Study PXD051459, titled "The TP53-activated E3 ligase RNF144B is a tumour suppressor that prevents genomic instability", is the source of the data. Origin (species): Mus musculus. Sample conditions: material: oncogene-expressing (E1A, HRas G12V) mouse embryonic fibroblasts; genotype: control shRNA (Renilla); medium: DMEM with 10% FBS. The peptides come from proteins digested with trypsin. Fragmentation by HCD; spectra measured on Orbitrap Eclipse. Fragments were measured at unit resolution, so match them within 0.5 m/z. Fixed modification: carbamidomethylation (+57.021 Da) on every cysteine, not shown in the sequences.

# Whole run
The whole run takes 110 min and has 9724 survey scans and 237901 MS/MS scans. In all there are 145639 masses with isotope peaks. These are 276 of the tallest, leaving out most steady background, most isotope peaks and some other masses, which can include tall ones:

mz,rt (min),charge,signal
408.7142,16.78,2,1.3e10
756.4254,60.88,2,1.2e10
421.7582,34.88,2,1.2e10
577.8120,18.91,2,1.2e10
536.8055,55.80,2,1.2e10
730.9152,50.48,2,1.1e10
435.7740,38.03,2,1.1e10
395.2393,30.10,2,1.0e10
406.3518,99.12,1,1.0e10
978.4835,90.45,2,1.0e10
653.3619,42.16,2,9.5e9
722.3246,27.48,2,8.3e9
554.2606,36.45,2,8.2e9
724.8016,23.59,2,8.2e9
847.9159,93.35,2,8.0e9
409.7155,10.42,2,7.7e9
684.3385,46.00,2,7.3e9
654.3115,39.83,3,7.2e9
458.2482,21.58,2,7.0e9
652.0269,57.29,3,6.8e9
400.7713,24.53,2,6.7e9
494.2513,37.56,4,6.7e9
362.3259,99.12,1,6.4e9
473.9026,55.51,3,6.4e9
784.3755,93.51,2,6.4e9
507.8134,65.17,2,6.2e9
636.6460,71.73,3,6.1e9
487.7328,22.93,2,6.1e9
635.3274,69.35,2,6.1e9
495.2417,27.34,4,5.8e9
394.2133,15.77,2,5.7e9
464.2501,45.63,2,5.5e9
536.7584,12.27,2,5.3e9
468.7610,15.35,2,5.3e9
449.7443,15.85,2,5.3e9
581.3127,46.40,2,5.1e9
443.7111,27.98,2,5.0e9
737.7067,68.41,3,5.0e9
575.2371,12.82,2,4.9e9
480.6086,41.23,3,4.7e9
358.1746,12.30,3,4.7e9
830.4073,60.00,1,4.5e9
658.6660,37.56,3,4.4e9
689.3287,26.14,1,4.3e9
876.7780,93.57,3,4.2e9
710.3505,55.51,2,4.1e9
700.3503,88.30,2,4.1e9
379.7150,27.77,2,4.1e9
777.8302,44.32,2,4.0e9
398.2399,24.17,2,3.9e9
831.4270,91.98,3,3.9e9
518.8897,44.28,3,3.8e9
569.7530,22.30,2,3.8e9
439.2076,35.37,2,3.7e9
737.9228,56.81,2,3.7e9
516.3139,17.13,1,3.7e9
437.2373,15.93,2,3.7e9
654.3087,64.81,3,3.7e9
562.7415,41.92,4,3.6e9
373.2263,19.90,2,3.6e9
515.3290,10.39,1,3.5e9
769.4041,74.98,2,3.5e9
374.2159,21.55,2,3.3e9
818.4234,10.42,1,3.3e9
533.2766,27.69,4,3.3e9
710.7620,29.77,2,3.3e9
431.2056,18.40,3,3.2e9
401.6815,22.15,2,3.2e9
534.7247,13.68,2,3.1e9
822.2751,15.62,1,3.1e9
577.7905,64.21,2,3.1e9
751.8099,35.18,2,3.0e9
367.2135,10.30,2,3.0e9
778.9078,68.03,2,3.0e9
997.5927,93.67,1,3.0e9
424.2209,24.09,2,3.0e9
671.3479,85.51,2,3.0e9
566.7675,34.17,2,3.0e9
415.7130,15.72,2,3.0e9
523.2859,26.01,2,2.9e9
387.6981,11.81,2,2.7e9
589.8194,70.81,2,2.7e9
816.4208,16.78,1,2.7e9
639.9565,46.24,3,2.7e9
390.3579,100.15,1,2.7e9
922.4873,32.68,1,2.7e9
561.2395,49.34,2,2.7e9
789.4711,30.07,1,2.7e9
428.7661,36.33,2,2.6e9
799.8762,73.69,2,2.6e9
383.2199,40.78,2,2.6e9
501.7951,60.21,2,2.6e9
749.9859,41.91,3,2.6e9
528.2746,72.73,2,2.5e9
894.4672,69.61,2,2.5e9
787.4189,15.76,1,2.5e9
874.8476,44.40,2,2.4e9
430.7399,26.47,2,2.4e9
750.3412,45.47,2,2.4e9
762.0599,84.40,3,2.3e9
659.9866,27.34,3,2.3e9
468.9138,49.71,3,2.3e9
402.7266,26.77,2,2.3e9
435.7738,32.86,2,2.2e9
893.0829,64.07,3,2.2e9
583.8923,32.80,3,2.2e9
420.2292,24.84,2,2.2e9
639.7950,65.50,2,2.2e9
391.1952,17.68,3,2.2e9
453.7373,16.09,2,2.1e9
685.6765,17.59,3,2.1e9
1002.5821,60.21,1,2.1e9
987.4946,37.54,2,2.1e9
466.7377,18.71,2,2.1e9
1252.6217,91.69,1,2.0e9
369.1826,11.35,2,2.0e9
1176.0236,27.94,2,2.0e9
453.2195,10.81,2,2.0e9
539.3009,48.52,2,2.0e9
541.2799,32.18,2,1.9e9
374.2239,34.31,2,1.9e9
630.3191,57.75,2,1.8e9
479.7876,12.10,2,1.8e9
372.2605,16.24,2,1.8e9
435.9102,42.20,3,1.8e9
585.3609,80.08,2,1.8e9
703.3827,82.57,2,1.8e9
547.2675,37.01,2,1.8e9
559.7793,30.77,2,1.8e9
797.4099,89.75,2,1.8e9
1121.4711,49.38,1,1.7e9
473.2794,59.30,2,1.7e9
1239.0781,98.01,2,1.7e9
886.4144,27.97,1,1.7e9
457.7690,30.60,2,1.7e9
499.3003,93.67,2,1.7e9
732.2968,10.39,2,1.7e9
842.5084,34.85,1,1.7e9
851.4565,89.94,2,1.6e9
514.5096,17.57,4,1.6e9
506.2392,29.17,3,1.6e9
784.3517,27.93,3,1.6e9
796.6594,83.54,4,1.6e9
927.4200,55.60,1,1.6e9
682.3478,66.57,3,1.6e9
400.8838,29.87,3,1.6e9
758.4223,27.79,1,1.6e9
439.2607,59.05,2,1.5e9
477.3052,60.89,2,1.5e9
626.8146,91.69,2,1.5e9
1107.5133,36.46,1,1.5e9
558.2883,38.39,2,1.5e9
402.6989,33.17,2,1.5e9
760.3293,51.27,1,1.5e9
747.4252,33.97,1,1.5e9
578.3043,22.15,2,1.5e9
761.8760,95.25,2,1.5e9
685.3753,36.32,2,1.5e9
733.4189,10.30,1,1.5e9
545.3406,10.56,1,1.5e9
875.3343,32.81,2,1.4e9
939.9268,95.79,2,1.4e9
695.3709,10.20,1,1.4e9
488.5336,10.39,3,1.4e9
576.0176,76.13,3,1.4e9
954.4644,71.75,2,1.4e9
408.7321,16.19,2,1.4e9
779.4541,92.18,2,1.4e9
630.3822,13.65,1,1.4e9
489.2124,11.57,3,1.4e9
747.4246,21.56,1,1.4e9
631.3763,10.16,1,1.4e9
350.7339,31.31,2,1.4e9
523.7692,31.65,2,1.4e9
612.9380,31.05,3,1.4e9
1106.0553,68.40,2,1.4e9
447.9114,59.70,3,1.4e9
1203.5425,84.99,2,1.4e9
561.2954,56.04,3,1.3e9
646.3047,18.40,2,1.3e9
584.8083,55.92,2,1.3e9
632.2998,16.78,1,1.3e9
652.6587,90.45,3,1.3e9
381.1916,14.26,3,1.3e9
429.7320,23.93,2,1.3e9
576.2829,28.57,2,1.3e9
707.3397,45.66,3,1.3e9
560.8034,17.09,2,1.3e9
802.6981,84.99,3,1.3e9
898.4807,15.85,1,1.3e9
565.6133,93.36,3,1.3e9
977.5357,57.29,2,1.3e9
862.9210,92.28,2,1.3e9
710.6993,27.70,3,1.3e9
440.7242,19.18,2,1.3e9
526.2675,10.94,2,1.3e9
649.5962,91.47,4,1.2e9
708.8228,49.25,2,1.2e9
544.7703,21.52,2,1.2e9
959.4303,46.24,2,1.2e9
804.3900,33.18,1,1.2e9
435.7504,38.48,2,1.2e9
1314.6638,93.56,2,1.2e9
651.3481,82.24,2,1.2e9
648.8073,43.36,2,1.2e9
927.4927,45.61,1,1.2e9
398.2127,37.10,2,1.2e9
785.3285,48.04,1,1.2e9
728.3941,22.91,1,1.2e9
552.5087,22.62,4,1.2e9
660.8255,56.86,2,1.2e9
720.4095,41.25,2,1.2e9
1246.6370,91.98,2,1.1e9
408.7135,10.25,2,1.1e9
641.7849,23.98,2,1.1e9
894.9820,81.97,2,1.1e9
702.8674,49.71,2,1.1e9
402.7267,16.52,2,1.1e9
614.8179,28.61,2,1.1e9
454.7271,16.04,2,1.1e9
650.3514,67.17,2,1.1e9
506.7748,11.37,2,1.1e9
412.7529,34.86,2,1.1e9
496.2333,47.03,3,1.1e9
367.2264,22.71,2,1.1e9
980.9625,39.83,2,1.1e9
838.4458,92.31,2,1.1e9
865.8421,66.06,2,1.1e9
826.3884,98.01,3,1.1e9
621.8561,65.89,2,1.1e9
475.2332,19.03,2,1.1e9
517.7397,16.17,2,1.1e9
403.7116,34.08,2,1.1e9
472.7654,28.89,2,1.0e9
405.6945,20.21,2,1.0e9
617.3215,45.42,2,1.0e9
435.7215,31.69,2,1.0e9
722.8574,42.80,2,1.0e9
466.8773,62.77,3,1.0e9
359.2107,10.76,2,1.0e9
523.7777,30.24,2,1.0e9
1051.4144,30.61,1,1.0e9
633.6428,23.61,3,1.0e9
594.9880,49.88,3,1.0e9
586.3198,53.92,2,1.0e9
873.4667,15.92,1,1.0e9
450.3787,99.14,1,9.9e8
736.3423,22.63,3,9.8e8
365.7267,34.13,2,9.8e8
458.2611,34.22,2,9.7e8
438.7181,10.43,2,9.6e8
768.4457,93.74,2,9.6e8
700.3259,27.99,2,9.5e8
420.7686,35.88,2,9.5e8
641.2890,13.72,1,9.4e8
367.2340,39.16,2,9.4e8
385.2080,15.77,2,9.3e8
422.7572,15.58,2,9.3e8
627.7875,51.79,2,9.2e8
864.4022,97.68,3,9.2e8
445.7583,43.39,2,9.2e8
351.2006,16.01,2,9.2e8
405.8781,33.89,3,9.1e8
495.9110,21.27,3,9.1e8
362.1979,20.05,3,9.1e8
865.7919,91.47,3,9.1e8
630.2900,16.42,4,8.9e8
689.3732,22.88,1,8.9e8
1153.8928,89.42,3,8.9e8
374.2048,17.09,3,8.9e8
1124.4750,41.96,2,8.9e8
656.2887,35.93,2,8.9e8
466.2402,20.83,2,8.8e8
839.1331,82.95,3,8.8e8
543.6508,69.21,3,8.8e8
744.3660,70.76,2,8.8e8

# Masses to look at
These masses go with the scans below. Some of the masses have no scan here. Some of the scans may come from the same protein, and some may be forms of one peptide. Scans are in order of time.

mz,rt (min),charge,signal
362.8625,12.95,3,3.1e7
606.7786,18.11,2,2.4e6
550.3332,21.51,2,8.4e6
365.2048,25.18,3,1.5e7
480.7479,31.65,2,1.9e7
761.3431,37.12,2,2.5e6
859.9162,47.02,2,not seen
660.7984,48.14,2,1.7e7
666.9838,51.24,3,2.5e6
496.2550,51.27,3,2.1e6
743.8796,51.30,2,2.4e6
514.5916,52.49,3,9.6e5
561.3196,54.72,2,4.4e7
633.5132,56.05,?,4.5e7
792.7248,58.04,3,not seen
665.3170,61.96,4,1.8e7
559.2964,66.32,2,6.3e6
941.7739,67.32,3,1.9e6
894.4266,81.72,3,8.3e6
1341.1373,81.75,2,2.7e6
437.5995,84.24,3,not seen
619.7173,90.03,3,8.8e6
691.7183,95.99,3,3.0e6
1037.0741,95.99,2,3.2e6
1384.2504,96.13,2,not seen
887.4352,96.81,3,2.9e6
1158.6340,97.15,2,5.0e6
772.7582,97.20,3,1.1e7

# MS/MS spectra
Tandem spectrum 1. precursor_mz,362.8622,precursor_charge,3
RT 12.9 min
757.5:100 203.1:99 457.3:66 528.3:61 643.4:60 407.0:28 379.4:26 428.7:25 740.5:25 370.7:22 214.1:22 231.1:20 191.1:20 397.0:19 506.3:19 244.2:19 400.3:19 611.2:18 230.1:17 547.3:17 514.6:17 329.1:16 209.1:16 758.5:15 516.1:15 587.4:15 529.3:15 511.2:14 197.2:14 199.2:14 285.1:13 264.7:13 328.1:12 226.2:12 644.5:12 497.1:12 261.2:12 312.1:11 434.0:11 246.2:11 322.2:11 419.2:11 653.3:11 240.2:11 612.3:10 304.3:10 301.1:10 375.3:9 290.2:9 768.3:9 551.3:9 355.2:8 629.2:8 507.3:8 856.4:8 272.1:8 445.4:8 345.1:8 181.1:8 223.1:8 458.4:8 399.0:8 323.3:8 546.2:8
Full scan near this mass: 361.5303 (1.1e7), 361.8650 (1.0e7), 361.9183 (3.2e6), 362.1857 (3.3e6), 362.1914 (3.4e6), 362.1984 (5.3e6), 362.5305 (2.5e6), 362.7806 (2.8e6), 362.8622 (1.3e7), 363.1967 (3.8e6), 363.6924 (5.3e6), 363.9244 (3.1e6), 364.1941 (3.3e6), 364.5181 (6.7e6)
Annotated peaks: 264.7 = y(6)^2+ | 379.4 = b(9)^2+ | 399.0 = b(10)-H2O^2+ | 400.3 = y(4) | 457.3 = b(5) | 458.4 = b(5) M+1 | 528.3 = y(6) | 529.3 = y(6) M+1 | 757.5 = b(9) | 758.5 = b(9) M+1
Candidates:
  ALQGSTGAAGPR isolated at M+1 (0.90)
Source protein: E3 ubiquitin-protein ligase SMURF1 (Smurf1, Q9CUN6)

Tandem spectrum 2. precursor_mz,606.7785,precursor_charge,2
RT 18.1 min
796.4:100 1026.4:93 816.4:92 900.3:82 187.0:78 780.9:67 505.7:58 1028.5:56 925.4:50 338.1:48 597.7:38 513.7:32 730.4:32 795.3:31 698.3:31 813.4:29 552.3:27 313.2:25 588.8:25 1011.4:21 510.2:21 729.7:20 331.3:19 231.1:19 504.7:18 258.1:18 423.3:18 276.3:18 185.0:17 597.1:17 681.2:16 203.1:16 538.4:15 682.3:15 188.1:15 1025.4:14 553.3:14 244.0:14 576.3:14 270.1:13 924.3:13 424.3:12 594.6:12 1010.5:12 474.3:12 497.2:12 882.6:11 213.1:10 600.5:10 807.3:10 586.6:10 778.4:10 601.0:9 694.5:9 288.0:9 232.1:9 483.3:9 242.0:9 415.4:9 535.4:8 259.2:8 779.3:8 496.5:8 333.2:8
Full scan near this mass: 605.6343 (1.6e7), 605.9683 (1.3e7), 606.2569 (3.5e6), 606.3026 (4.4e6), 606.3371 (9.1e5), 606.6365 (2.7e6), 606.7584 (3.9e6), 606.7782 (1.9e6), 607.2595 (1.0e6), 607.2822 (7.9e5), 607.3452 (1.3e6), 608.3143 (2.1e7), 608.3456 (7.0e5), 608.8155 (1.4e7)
Annotated peaks: 185.0 = b(2) | 313.2 = b(3) | 338.1 = y(2) | 497.2 = b(5)-H2O | 510.2 = y(4) | 597.7 = precursor-H2O^2+ | 698.3 = y(6) | 813.4 = y(7) | 900.3 = y(8) | 1010.5 = a(10) or y(9)-H2O | 1011.4 = y(9)-NH3 | 1028.5 = y(9)
Candidates:
  AIQSDTSGDYR (0.99)
Source protein: Annexin A3 (Anxa3, O35639)

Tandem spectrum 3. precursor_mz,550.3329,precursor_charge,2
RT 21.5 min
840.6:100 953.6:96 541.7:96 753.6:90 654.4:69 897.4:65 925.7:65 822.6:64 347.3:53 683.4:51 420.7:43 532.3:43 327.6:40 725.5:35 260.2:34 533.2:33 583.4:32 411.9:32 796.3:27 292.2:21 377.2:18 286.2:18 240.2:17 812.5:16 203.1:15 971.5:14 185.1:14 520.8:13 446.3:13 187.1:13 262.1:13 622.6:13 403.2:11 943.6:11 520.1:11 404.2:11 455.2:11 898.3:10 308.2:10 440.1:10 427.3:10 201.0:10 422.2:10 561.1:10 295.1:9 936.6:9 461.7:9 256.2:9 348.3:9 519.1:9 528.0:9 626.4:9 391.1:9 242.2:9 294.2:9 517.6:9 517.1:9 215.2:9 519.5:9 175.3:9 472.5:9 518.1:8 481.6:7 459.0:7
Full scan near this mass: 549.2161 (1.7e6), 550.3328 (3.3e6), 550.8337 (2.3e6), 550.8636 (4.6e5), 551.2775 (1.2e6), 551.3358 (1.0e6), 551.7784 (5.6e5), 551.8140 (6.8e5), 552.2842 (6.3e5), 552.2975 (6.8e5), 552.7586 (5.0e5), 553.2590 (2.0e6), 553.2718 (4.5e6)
Annotated peaks: 242.2 = y(2)-H2O | 260.2 = y(2) | 347.3 = y(3) | 427.3 = a(4) | 446.3 = y(4) | 455.2 = b(4) | 472.5 = y(9)^2+ | 541.7 = precursor-H2O^2+ | 583.4 = b(5) | 626.4 = a(6) | 654.4 = b(6) | 812.5 = a(8) | 840.6 = b(8) | 936.6 = b(9)-NH3 | 943.6 = y(9) | 953.6 = b(9)
Candidates:
  RANIQAVSLK (0.99)
Source protein: Charged multivesicular body protein 2a (Chmp2a, Q9DB34)

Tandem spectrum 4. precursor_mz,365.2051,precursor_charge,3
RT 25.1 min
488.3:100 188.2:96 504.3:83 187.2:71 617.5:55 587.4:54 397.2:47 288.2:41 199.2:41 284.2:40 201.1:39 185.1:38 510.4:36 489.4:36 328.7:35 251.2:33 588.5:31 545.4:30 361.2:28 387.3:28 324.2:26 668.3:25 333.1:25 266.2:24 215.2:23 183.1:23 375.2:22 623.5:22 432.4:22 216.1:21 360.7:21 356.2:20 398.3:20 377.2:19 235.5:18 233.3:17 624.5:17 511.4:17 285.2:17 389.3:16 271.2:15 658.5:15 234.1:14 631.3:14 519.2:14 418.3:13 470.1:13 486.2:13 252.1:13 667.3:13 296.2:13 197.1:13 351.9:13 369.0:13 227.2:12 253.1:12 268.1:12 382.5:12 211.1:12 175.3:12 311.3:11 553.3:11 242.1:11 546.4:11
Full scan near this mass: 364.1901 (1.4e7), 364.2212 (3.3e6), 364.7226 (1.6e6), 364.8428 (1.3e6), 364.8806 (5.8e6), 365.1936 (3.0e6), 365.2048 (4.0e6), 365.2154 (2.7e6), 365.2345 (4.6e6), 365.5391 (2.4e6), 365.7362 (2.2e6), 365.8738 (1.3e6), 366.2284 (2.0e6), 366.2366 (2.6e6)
Annotated peaks: -
Candidates: no reliable match

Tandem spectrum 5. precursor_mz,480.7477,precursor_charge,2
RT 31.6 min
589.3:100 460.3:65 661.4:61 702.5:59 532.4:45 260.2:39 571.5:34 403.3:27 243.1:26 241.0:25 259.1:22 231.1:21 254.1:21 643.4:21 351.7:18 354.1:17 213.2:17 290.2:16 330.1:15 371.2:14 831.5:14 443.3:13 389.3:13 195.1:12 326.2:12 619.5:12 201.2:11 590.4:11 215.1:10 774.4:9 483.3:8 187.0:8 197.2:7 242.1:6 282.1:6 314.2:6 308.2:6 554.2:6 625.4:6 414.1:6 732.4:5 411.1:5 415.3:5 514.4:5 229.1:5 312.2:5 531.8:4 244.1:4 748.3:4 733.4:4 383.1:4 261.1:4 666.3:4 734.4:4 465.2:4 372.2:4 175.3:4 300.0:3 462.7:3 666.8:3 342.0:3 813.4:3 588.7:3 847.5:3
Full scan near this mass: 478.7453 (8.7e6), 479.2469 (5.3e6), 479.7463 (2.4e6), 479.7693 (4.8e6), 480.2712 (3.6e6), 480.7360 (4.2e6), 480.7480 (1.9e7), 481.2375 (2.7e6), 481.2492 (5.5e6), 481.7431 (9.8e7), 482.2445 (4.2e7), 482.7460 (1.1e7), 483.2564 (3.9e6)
Annotated peaks: 231.1 = a(2) | 241.0 = b(2)-H2O | 243.1 = y(2)-NH3 | 259.1 = b(2) | 260.2 = y(2) | 351.7 = y(6)^2+ | 354.1 = b(3)-H2O | 371.2 = y(3)-H2O | 389.3 = y(3) | 443.3 = y(4)-NH3 | 460.3 = y(4) | 554.2 = b(5)-H2O | 589.3 = y(5) | 590.4 = y(5) M+1 | 702.5 = y(6) | 813.4 = y(7)-H2O | 831.5 = y(7)
Candidates:
  EEIEAEIK (0.99)
Source protein: 26S proteasome non-ATPase regulatory subunit 9 (Psmd9, Q9CR00)

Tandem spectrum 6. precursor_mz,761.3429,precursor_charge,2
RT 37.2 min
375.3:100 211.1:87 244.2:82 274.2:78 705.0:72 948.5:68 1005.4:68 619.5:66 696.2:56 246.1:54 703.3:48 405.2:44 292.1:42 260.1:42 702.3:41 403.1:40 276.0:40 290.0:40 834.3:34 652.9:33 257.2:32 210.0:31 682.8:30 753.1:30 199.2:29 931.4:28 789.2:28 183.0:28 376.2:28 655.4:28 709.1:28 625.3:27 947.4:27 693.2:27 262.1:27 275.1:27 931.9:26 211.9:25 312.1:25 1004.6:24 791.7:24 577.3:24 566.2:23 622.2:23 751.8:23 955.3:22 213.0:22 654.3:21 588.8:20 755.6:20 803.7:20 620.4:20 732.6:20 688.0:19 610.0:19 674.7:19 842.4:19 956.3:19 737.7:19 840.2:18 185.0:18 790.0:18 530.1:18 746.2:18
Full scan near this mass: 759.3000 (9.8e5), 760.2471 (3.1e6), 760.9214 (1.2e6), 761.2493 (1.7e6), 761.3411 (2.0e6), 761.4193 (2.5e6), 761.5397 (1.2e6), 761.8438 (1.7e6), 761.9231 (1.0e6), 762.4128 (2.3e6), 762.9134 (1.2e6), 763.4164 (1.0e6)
Annotated peaks: 246.1 = a(2) | 274.2 = b(2) | 276.0 = y(2) | 375.3 = y(3) | 376.2 = y(3) M+1 | 403.1 = b(3) | 703.3 = y(6) | 705.0 = y(12)^2+ | 834.3 = y(7) | 931.4 = y(8)-NH3 | 948.5 = y(8) | 1005.4 = y(9)
Candidates:
  LCENGNMN(deam)NVVTR (0.70)
  LCENGNMNN(deam)VVTR (0.20)
Localization is not certain.
Source protein: Ubiquitin carboxyl-terminal hydrolase 15 (Usp15, Q8R5H1)

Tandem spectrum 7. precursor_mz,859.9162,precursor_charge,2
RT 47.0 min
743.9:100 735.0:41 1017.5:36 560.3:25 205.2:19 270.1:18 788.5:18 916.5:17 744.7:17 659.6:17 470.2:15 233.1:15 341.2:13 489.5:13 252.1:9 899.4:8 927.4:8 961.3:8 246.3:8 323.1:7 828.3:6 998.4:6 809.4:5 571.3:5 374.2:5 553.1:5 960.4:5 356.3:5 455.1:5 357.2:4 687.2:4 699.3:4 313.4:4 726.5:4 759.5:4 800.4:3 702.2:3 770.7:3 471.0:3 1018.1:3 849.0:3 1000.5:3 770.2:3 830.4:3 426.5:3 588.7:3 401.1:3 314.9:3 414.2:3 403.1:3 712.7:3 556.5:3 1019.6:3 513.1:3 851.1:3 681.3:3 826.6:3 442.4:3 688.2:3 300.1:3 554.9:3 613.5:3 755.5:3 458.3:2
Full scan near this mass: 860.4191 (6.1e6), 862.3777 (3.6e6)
Annotated peaks: 205.2 = a(2) | 233.1 = b(2) | 246.3 = y(2) | 356.3 = y(3)-H2O | 374.2 = y(3) | 489.5 = y(4) | 560.3 = y(5) | 735.0 = y(14)-H2O^2+ | 743.9 = y(14)^2+ | 788.5 = y(7) | 809.4 = y(15)^2+ | 916.5 = y(8) | 1000.5 = y(9)-NH3 | 1017.5 = y(9)
Candidates:
  TMPATAETQEVADQVK (0.99)
Source protein: Cystatin-B (Cstb, Q62426)

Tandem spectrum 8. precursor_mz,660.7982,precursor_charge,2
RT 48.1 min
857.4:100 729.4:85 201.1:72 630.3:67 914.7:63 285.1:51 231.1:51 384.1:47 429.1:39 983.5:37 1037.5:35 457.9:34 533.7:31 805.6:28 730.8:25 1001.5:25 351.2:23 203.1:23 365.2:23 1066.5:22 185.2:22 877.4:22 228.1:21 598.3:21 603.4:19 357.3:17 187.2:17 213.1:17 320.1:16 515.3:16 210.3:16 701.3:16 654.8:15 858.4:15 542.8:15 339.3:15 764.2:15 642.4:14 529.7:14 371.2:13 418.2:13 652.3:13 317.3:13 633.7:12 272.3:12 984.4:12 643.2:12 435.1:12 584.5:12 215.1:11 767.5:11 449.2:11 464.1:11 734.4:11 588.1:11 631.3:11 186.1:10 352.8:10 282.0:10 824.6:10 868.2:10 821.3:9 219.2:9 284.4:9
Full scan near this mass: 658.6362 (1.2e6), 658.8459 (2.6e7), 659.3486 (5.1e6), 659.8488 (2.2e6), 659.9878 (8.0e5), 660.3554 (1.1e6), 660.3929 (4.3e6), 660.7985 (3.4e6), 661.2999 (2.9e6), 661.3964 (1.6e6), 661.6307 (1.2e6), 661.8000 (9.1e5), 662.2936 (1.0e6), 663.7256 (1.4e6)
Annotated peaks: 219.2 = y(2) | 285.1 = b(2) | 320.1 = y(3) | 384.1 = b(3) | 457.9 = b(8)^2+ | 464.1 = y(5) | 515.3 = b(4) | 630.3 = b(5) | 631.3 = b(5) M+1 | 701.3 = a(6) | 729.4 = b(6) | 857.4 = b(7) | 858.4 = b(7) M+1 | 983.5 = b(9)-H2O | 1001.5 = b(9)
Candidates:
  FHVMDVQGSTEA (0.99)
Source protein: Protein disulfide-isomerase A4 (Pdia4, P08003)

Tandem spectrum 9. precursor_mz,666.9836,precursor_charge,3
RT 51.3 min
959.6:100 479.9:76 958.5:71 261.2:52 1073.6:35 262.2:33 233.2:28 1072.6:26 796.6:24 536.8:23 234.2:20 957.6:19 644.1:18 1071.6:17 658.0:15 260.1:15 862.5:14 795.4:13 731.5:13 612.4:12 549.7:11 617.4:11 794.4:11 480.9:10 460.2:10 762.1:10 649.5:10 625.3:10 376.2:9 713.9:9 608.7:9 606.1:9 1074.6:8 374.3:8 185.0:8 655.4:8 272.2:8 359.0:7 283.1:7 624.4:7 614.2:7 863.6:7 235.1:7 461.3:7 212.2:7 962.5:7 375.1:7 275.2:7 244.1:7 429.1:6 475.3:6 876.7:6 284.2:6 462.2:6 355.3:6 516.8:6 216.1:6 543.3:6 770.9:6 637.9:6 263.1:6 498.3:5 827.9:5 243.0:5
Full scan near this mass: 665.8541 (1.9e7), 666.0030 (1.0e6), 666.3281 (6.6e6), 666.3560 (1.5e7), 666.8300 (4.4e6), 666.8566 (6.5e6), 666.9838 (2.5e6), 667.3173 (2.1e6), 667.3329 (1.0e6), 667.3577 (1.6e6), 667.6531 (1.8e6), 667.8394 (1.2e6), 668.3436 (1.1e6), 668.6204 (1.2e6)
Annotated peaks: 216.1 = y(2)-H2O | 475.3 = y(4) | 479.9 = b(9)^2+ | 549.7 = y(10)^2+ | 606.1 = y(11)^2+ | 612.4 = y(5) | 637.9 = b(12)^2+ | 713.9 = y(13)^2+ | 762.1 = y(14)-H2O^2+ | 770.9 = y(14)^2+ | 796.6 = y(7) | 827.9 = y(15)^2+ | 959.6 = b(9)
Candidates:
  ETNNNTDLGEDAIHQLSK (0.99)
Source protein: WD repeat-containing protein 75 (Wdr75, Q3U821)

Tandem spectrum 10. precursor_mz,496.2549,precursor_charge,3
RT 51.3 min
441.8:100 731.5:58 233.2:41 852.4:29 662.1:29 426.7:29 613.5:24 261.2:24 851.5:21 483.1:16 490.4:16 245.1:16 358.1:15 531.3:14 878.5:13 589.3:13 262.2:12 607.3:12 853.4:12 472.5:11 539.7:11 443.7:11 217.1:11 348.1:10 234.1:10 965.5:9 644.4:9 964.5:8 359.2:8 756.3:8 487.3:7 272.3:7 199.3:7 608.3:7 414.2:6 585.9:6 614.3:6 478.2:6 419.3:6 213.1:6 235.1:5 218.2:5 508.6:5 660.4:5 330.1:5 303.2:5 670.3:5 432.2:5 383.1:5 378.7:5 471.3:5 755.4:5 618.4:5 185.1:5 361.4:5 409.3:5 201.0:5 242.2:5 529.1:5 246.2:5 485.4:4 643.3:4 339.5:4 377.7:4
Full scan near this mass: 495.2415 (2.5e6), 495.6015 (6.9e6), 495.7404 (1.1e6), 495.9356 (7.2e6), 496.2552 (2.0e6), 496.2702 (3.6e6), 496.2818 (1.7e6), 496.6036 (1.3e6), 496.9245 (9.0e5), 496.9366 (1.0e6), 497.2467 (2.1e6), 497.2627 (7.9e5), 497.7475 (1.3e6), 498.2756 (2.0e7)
Annotated peaks: 348.1 = y(4) | 378.7 = b(9)^2+ | 419.3 = y(5) | 589.3 = y(7) | 660.4 = y(8) | 662.1 = b(17)-H2O^2+ | 731.5 = y(9) | 756.3 = b(9)
Candidates:
  AAEAAEAAAAAVAAGSGK (0.98)
Source protein: Zinc finger TRAF-type-containing protein 1 (Zftraf1, P0DW87)

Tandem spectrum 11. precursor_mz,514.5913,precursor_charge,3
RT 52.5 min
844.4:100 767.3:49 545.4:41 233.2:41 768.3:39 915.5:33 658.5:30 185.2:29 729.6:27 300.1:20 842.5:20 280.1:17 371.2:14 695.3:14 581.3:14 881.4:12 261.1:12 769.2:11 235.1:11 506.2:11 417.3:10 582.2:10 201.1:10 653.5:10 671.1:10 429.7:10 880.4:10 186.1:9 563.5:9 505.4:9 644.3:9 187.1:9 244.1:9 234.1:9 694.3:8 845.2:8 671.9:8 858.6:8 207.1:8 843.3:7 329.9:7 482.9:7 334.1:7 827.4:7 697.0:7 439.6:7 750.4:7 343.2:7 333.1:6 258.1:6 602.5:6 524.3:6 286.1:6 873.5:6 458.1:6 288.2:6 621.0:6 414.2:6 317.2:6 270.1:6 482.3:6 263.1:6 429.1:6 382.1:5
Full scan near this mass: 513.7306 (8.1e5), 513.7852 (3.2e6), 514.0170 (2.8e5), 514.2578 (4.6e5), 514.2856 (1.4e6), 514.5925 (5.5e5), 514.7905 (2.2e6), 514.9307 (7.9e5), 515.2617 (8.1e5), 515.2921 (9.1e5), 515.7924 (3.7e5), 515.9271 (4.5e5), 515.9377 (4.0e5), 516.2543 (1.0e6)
Annotated peaks: -
Candidates: no confident match

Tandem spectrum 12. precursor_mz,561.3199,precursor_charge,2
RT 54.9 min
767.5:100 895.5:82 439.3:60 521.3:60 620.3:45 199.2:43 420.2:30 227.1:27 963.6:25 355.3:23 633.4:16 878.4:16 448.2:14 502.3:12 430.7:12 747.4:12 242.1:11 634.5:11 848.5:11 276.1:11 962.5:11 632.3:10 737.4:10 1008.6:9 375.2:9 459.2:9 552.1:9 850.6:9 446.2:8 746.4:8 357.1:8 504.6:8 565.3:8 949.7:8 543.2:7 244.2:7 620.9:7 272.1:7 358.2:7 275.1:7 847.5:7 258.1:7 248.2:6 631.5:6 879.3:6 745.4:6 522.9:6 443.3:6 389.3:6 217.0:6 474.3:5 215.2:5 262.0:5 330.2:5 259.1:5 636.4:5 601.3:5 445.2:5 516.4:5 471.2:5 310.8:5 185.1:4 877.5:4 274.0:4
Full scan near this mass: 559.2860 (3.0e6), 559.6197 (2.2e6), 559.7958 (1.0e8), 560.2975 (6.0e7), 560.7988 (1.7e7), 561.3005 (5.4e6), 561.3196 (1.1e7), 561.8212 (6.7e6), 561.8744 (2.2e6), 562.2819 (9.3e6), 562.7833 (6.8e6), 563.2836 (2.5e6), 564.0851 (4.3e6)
Annotated peaks: 199.2 = a(2) | 227.1 = b(2) | 244.2 = y(2)-H2O | 262.0 = y(2) | 310.8 = y(6)^2+ | 355.3 = b(3) | 375.2 = y(7)-H2O^2+ | 420.2 = y(4) | 439.3 = y(8)-H2O^2+ | 448.2 = y(8)^2+ | 474.3 = a(4) | 502.3 = b(4) | 521.3 = y(5) | 601.3 = b(5) | 620.3 = y(6) | 767.5 = y(7) | 877.5 = y(8)-H2O | 878.4 = y(8)-NH3 | 879.3 = y(8)-NH3 M+1 | 895.5 = y(8) | 1008.6 = y(9)
Candidates:
  LLQFVTGTSR (0.90)

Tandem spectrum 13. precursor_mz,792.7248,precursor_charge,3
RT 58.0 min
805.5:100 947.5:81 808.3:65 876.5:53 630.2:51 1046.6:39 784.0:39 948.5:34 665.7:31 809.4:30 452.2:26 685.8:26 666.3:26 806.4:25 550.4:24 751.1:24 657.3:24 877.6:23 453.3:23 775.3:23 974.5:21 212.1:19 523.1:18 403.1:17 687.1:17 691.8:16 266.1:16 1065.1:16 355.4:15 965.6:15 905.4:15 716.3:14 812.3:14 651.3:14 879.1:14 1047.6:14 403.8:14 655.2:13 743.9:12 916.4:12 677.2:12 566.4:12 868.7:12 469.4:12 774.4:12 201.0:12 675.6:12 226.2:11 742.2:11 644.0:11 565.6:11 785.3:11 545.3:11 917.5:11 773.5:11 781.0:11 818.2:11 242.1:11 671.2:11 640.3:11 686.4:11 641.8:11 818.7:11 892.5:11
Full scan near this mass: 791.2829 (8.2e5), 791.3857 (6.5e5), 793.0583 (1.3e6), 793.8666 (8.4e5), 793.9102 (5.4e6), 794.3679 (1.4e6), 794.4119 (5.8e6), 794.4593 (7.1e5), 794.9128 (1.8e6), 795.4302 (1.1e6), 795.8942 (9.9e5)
Annotated peaks: 266.1 = b(2) | 545.3 = y(5) | 630.2 = b(11)^2+ | 651.3 = a(6) | 665.7 = b(12)^2+ | 751.1 = b(14)^2+ | 805.5 = y(7) | 806.4 = y(7) M+1 | 808.3 = b(7) | 809.4 = b(7) M+1 | 876.5 = y(8) | 877.6 = y(8) M+1 | 905.4 = b(8) | 916.4 = b(17)^2+ | 947.5 = y(9) | 948.5 = y(9) M+1 | 974.5 = a(9) | 1046.6 = y(10) | 1047.6 = y(10) M+1
Candidates:
  HQPNSDEPPQEAVAAPYSVLAR (0.90)
Source protein: Ribosomal protein S6 kinase alpha-6 (Rps6ka6, Q7TPS0)

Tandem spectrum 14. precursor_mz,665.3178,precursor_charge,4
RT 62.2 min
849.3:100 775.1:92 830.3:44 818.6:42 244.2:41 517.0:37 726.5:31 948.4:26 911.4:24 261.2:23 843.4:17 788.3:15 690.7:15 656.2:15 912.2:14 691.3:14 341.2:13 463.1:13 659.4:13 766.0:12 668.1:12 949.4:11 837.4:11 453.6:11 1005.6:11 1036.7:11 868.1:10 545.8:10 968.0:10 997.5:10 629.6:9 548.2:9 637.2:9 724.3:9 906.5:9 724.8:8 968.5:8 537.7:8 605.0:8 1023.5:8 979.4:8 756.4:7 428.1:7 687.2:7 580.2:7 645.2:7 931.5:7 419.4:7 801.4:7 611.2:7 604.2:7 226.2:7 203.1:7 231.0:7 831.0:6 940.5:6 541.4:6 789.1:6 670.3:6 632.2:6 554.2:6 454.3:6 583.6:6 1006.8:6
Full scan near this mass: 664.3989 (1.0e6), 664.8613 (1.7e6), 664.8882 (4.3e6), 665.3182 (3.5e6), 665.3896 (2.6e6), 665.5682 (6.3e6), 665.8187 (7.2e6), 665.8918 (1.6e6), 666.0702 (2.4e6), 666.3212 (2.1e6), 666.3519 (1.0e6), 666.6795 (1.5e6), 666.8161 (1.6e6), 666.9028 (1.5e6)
Annotated peaks: 261.2 = y(2) | 419.4 = b(8)^2+ | 463.1 = y(4) | 517.0 = y(14)^3+ | 548.2 = y(9)^2+ | 659.4 = b(14)-H2O^2+ | 670.3 = y(6)-NH3 | 687.2 = y(6) | 690.7 = y(12)^2+ | 724.3 = b(7) | 726.5 = y(13)^2+ | 766.0 = y(14)-H2O^2+ or y(21)-H2O^3+ | 775.1 = y(14)^2+ | 788.3 = y(7) | 818.6 = y(15)^2+ | 830.3 = y(23)^3+ | 837.4 = b(8) | 849.3 = y(24)^3+ | 868.1 = y(16)^2+ | 906.5 = b(9)-H2O | 911.4 = y(17)^2+ | 948.4 = y(8) | 949.4 = y(8) M+1 | 968.0 = y(18)^2+ | 1005.6 = b(10)-H2O | 1023.5 = b(10) | 1036.7 = y(19)^2+
Candidates:
  LGSSIEHISVSPAGDLFCTSHSDNK (0.99)
Source protein: WD repeat-containing protein 75 (Wdr75, Q3U821)

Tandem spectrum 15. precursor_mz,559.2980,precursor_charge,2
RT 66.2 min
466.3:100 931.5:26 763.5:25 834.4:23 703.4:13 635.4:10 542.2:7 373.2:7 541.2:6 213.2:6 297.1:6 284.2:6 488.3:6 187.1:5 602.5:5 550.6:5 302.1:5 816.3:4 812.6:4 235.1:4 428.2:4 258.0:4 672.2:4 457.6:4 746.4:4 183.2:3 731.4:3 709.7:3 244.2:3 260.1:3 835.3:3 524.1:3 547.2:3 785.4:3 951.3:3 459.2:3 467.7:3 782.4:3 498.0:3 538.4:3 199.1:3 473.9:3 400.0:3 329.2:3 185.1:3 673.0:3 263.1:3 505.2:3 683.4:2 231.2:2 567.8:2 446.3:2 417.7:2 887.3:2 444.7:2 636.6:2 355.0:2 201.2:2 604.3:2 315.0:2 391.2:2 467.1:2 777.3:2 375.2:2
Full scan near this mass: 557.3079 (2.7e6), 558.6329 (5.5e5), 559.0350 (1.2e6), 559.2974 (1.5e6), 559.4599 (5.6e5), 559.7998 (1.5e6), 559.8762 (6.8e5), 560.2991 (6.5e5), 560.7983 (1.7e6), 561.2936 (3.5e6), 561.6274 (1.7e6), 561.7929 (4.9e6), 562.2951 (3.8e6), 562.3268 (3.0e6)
Annotated peaks: 187.1 = b(2) | 260.1 = y(2) | 284.2 = b(3) | 466.3 = y(8)^2+ | 488.3 = y(4) | 635.4 = y(5) | 636.6 = y(5) M+1 | 746.4 = y(6)-NH3 | 763.5 = y(6) | 834.4 = y(7) | 835.3 = y(7) M+1 | 931.5 = y(8)
Candidates:
  ADPAQFDLLK (0.99)
Source protein: Ribosomal protein S6 kinase alpha-6 (Rps6ka6, Q7TPS0)

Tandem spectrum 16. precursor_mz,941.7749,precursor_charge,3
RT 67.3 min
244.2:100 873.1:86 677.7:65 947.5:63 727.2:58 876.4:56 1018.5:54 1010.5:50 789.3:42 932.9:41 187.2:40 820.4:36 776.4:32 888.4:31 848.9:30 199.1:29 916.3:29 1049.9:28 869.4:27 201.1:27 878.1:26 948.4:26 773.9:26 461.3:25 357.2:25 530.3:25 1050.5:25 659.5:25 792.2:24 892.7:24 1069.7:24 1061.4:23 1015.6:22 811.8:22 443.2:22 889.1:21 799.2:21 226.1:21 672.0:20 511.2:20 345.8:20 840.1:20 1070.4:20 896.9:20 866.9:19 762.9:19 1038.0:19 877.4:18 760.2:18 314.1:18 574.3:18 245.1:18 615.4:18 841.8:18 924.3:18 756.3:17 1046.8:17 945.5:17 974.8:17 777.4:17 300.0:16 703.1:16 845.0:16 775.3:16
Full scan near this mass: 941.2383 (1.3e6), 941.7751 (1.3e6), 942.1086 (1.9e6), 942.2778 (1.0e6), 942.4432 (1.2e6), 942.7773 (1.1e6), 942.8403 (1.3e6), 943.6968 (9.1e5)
Annotated peaks: 199.1 = b(2) | 226.1 = y(2)-H2O | 244.2 = y(2) | 314.1 = b(3) | 357.2 = y(3) | 443.2 = b(4) | 530.3 = b(5) | 574.3 = y(11)^2+ | 615.4 = y(5) | 760.2 = b(15)^2+ | 773.9 = y(16)^2+ | 776.4 = b(7) | 777.4 = b(7) M+1 | 789.3 = y(7) | 873.1 = y(18)^2+ | 876.4 = y(8) | 877.4 = y(8) M+1 | 916.3 = y(19)^2+ | 947.5 = y(9) | 948.4 = y(9) M+1 | 1018.5 = y(10) | 1061.4 = b(22)^2+ or b(10)-H2O
Candidates:
  VVDESFVDTSPTGPSSAEAASSSEELPK (0.99)
Source protein: DNA-directed RNA polymerase III subunit RPC8 (Polr3h, Q9D2C6)

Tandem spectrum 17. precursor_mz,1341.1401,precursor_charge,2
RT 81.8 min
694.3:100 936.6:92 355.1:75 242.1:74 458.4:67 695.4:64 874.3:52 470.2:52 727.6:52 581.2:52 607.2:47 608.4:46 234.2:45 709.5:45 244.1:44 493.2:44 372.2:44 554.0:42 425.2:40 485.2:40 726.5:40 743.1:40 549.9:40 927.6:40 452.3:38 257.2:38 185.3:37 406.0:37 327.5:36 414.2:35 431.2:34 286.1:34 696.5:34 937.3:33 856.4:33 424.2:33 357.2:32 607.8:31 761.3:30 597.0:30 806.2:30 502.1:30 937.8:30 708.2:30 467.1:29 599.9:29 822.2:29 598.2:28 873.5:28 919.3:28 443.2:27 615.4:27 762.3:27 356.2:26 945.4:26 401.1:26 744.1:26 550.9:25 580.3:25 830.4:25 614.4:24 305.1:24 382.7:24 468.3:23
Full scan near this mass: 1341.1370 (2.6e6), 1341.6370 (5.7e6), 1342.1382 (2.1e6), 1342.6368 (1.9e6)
Annotated peaks: 185.3 = b(2) | 234.2 = y(2) | 242.1 = b(3) | 305.1 = y(3) | 355.1 = b(4) | 356.2 = b(4) M+1 | 406.0 = y(4) | 452.3 = b(5)-H2O | 470.2 = b(5) | 493.2 = y(5) | 580.3 = b(6)-H2O | 607.2 = y(7) | 694.3 = y(8) | 708.2 = b(7)-H2O | 726.5 = b(7) | 822.2 = y(9) | 856.4 = b(8)-NH3 | 873.5 = b(8) | 919.3 = y(10)-NH3 | 936.6 = y(10)
Candidates:
  ALGLDQQFAGLDLNSSDNQSGGSTASK (0.99)
Source protein: ATP-dependent RNA helicase DDX3X (Ddx3x, Q62167)

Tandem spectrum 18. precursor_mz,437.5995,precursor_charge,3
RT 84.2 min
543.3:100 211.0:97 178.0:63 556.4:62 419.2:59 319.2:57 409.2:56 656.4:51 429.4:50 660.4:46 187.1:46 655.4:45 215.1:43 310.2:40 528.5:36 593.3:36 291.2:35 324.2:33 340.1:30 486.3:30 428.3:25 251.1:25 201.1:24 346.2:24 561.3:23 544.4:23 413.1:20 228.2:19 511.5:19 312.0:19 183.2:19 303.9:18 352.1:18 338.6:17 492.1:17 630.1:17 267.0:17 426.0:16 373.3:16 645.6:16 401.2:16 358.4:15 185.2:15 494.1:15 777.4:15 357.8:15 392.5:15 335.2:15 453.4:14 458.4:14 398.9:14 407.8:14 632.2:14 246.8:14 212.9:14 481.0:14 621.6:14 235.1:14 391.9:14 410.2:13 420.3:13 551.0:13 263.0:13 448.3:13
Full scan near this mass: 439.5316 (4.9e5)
Annotated peaks: 183.2 = a(2) | 211.0 = b(2) | 215.1 = y(5)^2+ | 310.2 = b(3) | 409.2 = b(4) | 410.2 = b(4) M+1 | 429.4 = y(5) | 486.3 = y(6) | 543.3 = y(7) | 544.4 = y(7) M+1 | 551.0 = y(12)^2+ | 556.4 = b(5) | 655.4 = b(6) | 656.4 = y(8)
Candidates:
  PLVVFVLGGPGAGK (0.99)
Source protein: UMP-CMP kinase (Cmpk1, Q9DBP5)

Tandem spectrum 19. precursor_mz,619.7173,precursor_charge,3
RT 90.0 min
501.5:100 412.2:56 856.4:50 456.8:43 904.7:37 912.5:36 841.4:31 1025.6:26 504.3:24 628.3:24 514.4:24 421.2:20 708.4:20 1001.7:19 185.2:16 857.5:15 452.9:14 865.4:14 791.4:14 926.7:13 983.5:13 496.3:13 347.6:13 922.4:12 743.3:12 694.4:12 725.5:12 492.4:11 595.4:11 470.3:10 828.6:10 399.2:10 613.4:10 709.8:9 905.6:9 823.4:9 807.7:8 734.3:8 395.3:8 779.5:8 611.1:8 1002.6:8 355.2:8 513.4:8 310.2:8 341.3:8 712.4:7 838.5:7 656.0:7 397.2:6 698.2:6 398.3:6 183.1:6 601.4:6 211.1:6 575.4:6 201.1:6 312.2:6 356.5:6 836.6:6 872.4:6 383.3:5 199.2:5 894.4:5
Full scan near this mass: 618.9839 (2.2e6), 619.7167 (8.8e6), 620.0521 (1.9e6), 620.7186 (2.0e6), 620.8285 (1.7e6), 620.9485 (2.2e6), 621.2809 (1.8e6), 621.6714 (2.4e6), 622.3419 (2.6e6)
Annotated peaks: 199.2 = y(3)^2+ | 397.2 = y(3) | 452.9 = y(8)^2+ | 470.3 = b(4) | 496.3 = y(4) | 501.5 = y(9)^2+ | 575.4 = b(10)^2+ | 595.4 = y(5) | 601.4 = y(11)^2+ | 628.3 = a(5) | 694.4 = y(12)^2+ | 708.4 = y(6) | 743.3 = b(6) | 807.7 = y(7) | 838.5 = b(7)-H2O | 856.4 = b(7) or b(15)^2+ | 865.4 = y(15)^2+ | 904.7 = y(8) | 905.6 = y(8) M+1 | 1001.7 = y(9) | 1002.6 = y(9) M+1
Candidates:
  KLDLWSLPPVLVVHLK (0.99)
Source protein: Ubiquitin carboxyl-terminal hydrolase 15 (Usp15, Q8R5H1)

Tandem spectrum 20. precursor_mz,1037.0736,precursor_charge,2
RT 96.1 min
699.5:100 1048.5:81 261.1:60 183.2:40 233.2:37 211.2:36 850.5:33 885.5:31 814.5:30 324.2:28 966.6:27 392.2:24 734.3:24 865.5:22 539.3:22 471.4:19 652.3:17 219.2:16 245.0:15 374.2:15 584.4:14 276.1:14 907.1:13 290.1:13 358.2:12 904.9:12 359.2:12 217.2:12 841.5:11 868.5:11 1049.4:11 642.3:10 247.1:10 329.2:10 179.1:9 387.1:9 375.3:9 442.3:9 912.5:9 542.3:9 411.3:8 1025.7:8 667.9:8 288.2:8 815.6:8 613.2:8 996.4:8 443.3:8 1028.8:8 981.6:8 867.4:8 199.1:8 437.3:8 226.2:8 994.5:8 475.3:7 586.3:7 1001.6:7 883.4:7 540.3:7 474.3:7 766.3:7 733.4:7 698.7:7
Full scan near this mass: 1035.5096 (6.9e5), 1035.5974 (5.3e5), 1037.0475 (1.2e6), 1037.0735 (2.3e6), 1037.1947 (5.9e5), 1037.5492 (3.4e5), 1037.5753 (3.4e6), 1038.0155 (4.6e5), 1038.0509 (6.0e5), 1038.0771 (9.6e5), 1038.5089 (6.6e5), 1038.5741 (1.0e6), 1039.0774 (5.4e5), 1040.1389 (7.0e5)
Annotated peaks: 233.2 = a(2) | 261.1 = b(2) | 288.2 = y(2) | 374.2 = b(3) | 471.4 = b(4) | 584.4 = b(5) | 642.3 = y(6) | 699.5 = y(7) | 814.5 = y(8) | 815.6 = y(8) M+1 | 850.5 = y(16)^2+ | 867.4 = y(9)-H2O | 868.5 = y(9)-NH3 | 885.5 = y(9) | 907.1 = y(17)^2+ | 912.5 = b(8) | 1025.7 = b(9) | 1048.5 = y(10) | 1049.4 = y(10) M+1
Candidates:
  FLLPILSQIYADGPGEALR (0.99)
Source protein: ATP-dependent RNA helicase DDX3X (Ddx3x, Q62167)

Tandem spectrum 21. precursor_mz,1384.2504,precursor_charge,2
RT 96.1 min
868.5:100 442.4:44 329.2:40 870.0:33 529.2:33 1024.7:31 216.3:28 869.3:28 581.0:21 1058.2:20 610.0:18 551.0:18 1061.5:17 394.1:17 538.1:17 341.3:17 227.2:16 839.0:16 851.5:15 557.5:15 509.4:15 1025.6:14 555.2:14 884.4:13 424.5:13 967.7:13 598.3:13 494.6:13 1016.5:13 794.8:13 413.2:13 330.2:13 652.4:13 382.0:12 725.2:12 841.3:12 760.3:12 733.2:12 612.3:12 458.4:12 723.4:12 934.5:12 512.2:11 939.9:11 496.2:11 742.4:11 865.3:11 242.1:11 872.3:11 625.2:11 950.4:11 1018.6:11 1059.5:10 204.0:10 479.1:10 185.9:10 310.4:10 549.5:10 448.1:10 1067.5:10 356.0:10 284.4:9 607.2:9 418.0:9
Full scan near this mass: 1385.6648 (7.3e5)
Annotated peaks: 216.3 = b(2) | 329.2 = b(3) | 442.4 = b(4) | 868.5 = y(8) | 967.7 = y(9) | 1024.7 = y(10) | 1025.6 = y(10) M+1
Candidates:
  TNIILLGDSIGDLTMADGVPGVQNILK (0.90)
Source protein: 7-methylguanosine phosphate-specific 5'-nucleotidase (Nt5c3b, Q3UFY7)

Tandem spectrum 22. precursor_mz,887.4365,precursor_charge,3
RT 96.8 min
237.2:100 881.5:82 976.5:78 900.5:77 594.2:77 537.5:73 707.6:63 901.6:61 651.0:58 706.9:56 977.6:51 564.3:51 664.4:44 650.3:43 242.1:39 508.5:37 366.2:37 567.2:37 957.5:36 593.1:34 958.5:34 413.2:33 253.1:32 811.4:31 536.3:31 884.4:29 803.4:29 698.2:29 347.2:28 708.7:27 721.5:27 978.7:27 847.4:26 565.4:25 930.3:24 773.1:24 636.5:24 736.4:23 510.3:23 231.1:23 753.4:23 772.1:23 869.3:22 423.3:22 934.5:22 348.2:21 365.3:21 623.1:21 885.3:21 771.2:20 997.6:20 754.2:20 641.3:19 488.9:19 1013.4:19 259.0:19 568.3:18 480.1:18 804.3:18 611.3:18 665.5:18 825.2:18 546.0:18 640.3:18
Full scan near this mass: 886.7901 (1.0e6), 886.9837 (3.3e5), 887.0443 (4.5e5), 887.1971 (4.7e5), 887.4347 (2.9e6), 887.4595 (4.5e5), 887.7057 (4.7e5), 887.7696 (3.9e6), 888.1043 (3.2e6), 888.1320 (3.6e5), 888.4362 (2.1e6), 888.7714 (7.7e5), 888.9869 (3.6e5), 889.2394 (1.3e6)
Annotated peaks: 237.2 = y(2) | 253.1 = b(2) | 347.2 = y(3)-H2O | 365.3 = y(3) | 366.2 = b(3) | 488.9 = b(9)^2+ | 537.5 = b(10)^2+ | 564.3 = b(5) | 565.4 = b(5) M+1 | 650.3 = b(12)^2+ | 706.9 = b(13)^2+ | 803.4 = y(7) | 804.3 = y(7) M+1 | 847.4 = b(8) | 900.5 = y(8) | 957.5 = y(9) | 976.5 = b(9) | 977.6 = b(9) M+1
Candidates:
  DHLPTPGEEPLILMCGPPPMIQFA (0.99)
Source protein: NADH-cytochrome b5 reductase 3 (Cyb5r3, Q9DCN2)

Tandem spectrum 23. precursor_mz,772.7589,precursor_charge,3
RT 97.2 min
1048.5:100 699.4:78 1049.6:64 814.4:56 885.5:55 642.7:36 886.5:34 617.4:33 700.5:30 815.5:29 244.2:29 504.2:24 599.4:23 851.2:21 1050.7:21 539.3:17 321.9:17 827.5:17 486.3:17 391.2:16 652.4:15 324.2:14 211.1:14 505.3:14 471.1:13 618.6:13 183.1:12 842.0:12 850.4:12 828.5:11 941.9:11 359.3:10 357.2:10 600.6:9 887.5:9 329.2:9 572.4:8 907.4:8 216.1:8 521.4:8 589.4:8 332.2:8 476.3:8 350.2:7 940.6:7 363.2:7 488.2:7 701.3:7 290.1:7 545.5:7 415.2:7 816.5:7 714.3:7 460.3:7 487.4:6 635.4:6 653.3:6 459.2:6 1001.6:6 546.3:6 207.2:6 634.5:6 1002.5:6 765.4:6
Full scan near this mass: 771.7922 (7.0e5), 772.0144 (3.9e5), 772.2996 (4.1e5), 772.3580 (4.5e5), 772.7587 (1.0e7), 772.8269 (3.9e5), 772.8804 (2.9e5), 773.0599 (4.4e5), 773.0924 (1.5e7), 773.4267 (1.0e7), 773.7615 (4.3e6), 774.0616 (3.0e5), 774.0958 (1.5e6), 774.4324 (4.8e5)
Against scan 20, the neutral mass is about 243.12 Da heavier. The peaks in common include that scan's y(7), y(8), y(9), y(10), y(16)^2+ and y(17)^2+. Moved by the same mass: that scan's b(2) to 504.2 (b(5) here), b(3) to 617.4 (b(6) here), b(5) to 827.5 (b(8) here).
Annotated peaks: 216.1 = a(3) | 244.2 = b(3) | 321.9 = y(6)^2+ | 350.2 = y(7)^2+ | 359.3 = y(3) | 391.2 = b(4) | 476.3 = a(5) | 486.3 = b(5)-H2O | 487.4 = b(5)-H2O M+1 | 488.2 = y(4) | 504.2 = b(5) | 545.5 = y(5) | 572.4 = y(11)-H2O^2+ | 589.4 = a(6) | 599.4 = b(6)-H2O | 617.4 = b(6) | 618.6 = b(6) M+1 | 699.4 = y(7) | 700.5 = y(7) M+1 | 814.4 = y(8) | 815.5 = y(8) M+1 | 827.5 = b(8) | 828.5 = b(8) M+1 | 850.4 = y(16)^2+ | 885.5 = y(9) | 907.4 = y(17)^2+ | 940.6 = b(9) | 1048.5 = y(10) | 1049.6 = y(10) M+1
Candidates:
  TAAFLLPILSQIYADGPGEALR (0.99)
Source protein: ATP-dependent RNA helicase DDX3X (Ddx3x, Q62167)

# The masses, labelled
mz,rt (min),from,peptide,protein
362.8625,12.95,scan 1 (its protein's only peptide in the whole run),ALQGSTGAAGPR isolated at M+1,Smurf1 (rests on one peptide)
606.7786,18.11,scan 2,AIQSDTSGDYR,Anxa3
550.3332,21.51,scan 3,RANIQAVSLK,Chmp2a
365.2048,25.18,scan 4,unassigned,-
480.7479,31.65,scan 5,EEIEAEIK,Psmd9
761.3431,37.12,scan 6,LCENGNMN(deam)NVVTR (site uncertain),Usp15
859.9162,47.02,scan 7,TMPATAETQEVADQVK,Cstb
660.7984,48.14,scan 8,FHVMDVQGSTEA,Pdia4
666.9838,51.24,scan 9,ETNNNTDLGEDAIHQLSK,Wdr75
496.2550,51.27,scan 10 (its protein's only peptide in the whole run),AAEAAEAAAAAVAAGSGK,Zftraf1 (rests on one peptide)
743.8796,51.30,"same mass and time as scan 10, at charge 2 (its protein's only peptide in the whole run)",AAEAAEAAAAAVAAGSGK,Zftraf1 (rests on one peptide)
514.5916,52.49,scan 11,unassigned,-
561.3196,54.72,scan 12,LLQFVTGTSR,-
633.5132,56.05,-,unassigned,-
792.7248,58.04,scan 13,HQPNSDEPPQEAVAAPYSVLAR,Rps6ka6
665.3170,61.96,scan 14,LGSSIEHISVSPAGDLFCTSHSDNK,Wdr75
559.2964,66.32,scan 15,ADPAQFDLLK,Rps6ka6
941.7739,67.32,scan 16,VVDESFVDTSPTGPSSAEAASSSEELPK,Polr3h
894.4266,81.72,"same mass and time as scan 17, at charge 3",ALGLDQQFAGLDLNSSDNQSGGSTASK,Ddx3x
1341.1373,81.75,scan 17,ALGLDQQFAGLDLNSSDNQSGGSTASK,Ddx3x
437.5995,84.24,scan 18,PLVVFVLGGPGAGK,Cmpk1
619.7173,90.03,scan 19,KLDLWSLPPVLVVHLK,Usp15
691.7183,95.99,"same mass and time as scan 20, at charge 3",FLLPILSQIYADGPGEALR,Ddx3x
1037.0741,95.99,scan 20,FLLPILSQIYADGPGEALR,Ddx3x
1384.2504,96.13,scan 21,TNIILLGDSIGDLTMADGVPGVQNILK,Nt5c3b
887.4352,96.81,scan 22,DHLPTPGEEPLILMCGPPPMIQFA,Cyb5r3
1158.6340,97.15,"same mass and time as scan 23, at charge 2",TAAFLLPILSQIYADGPGEALR,Ddx3x
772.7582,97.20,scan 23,TAAFLLPILSQIYADGPGEALR,Ddx3x

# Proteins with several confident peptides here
- Scans 6 and 19: 2 peptides of Ubiquitin carboxyl-terminal hydrolase 15 (Usp15, Q8R5H1). These scans cover residues 138-150 and 821-836 of its 981 residues.
- Scans 9 and 14: 2 peptides of WD repeat-containing protein 75 (Wdr75, Q3U821). These scans cover residues 288-312 and 793-810 of its 830 residues.
- Scans 13 and 15: 2 peptides of Ribosomal protein S6 kinase alpha-6 (Rps6ka6, Q7TPS0). These scans cover residues 88-97 and 712-733 of its 764 residues.
- Scans 17, 20 and 23: 3 peptides of ATP-dependent RNA helicase DDX3X (Ddx3x, Q62167). These scans cover residues 9-35 and 231-252 of its 662 residues.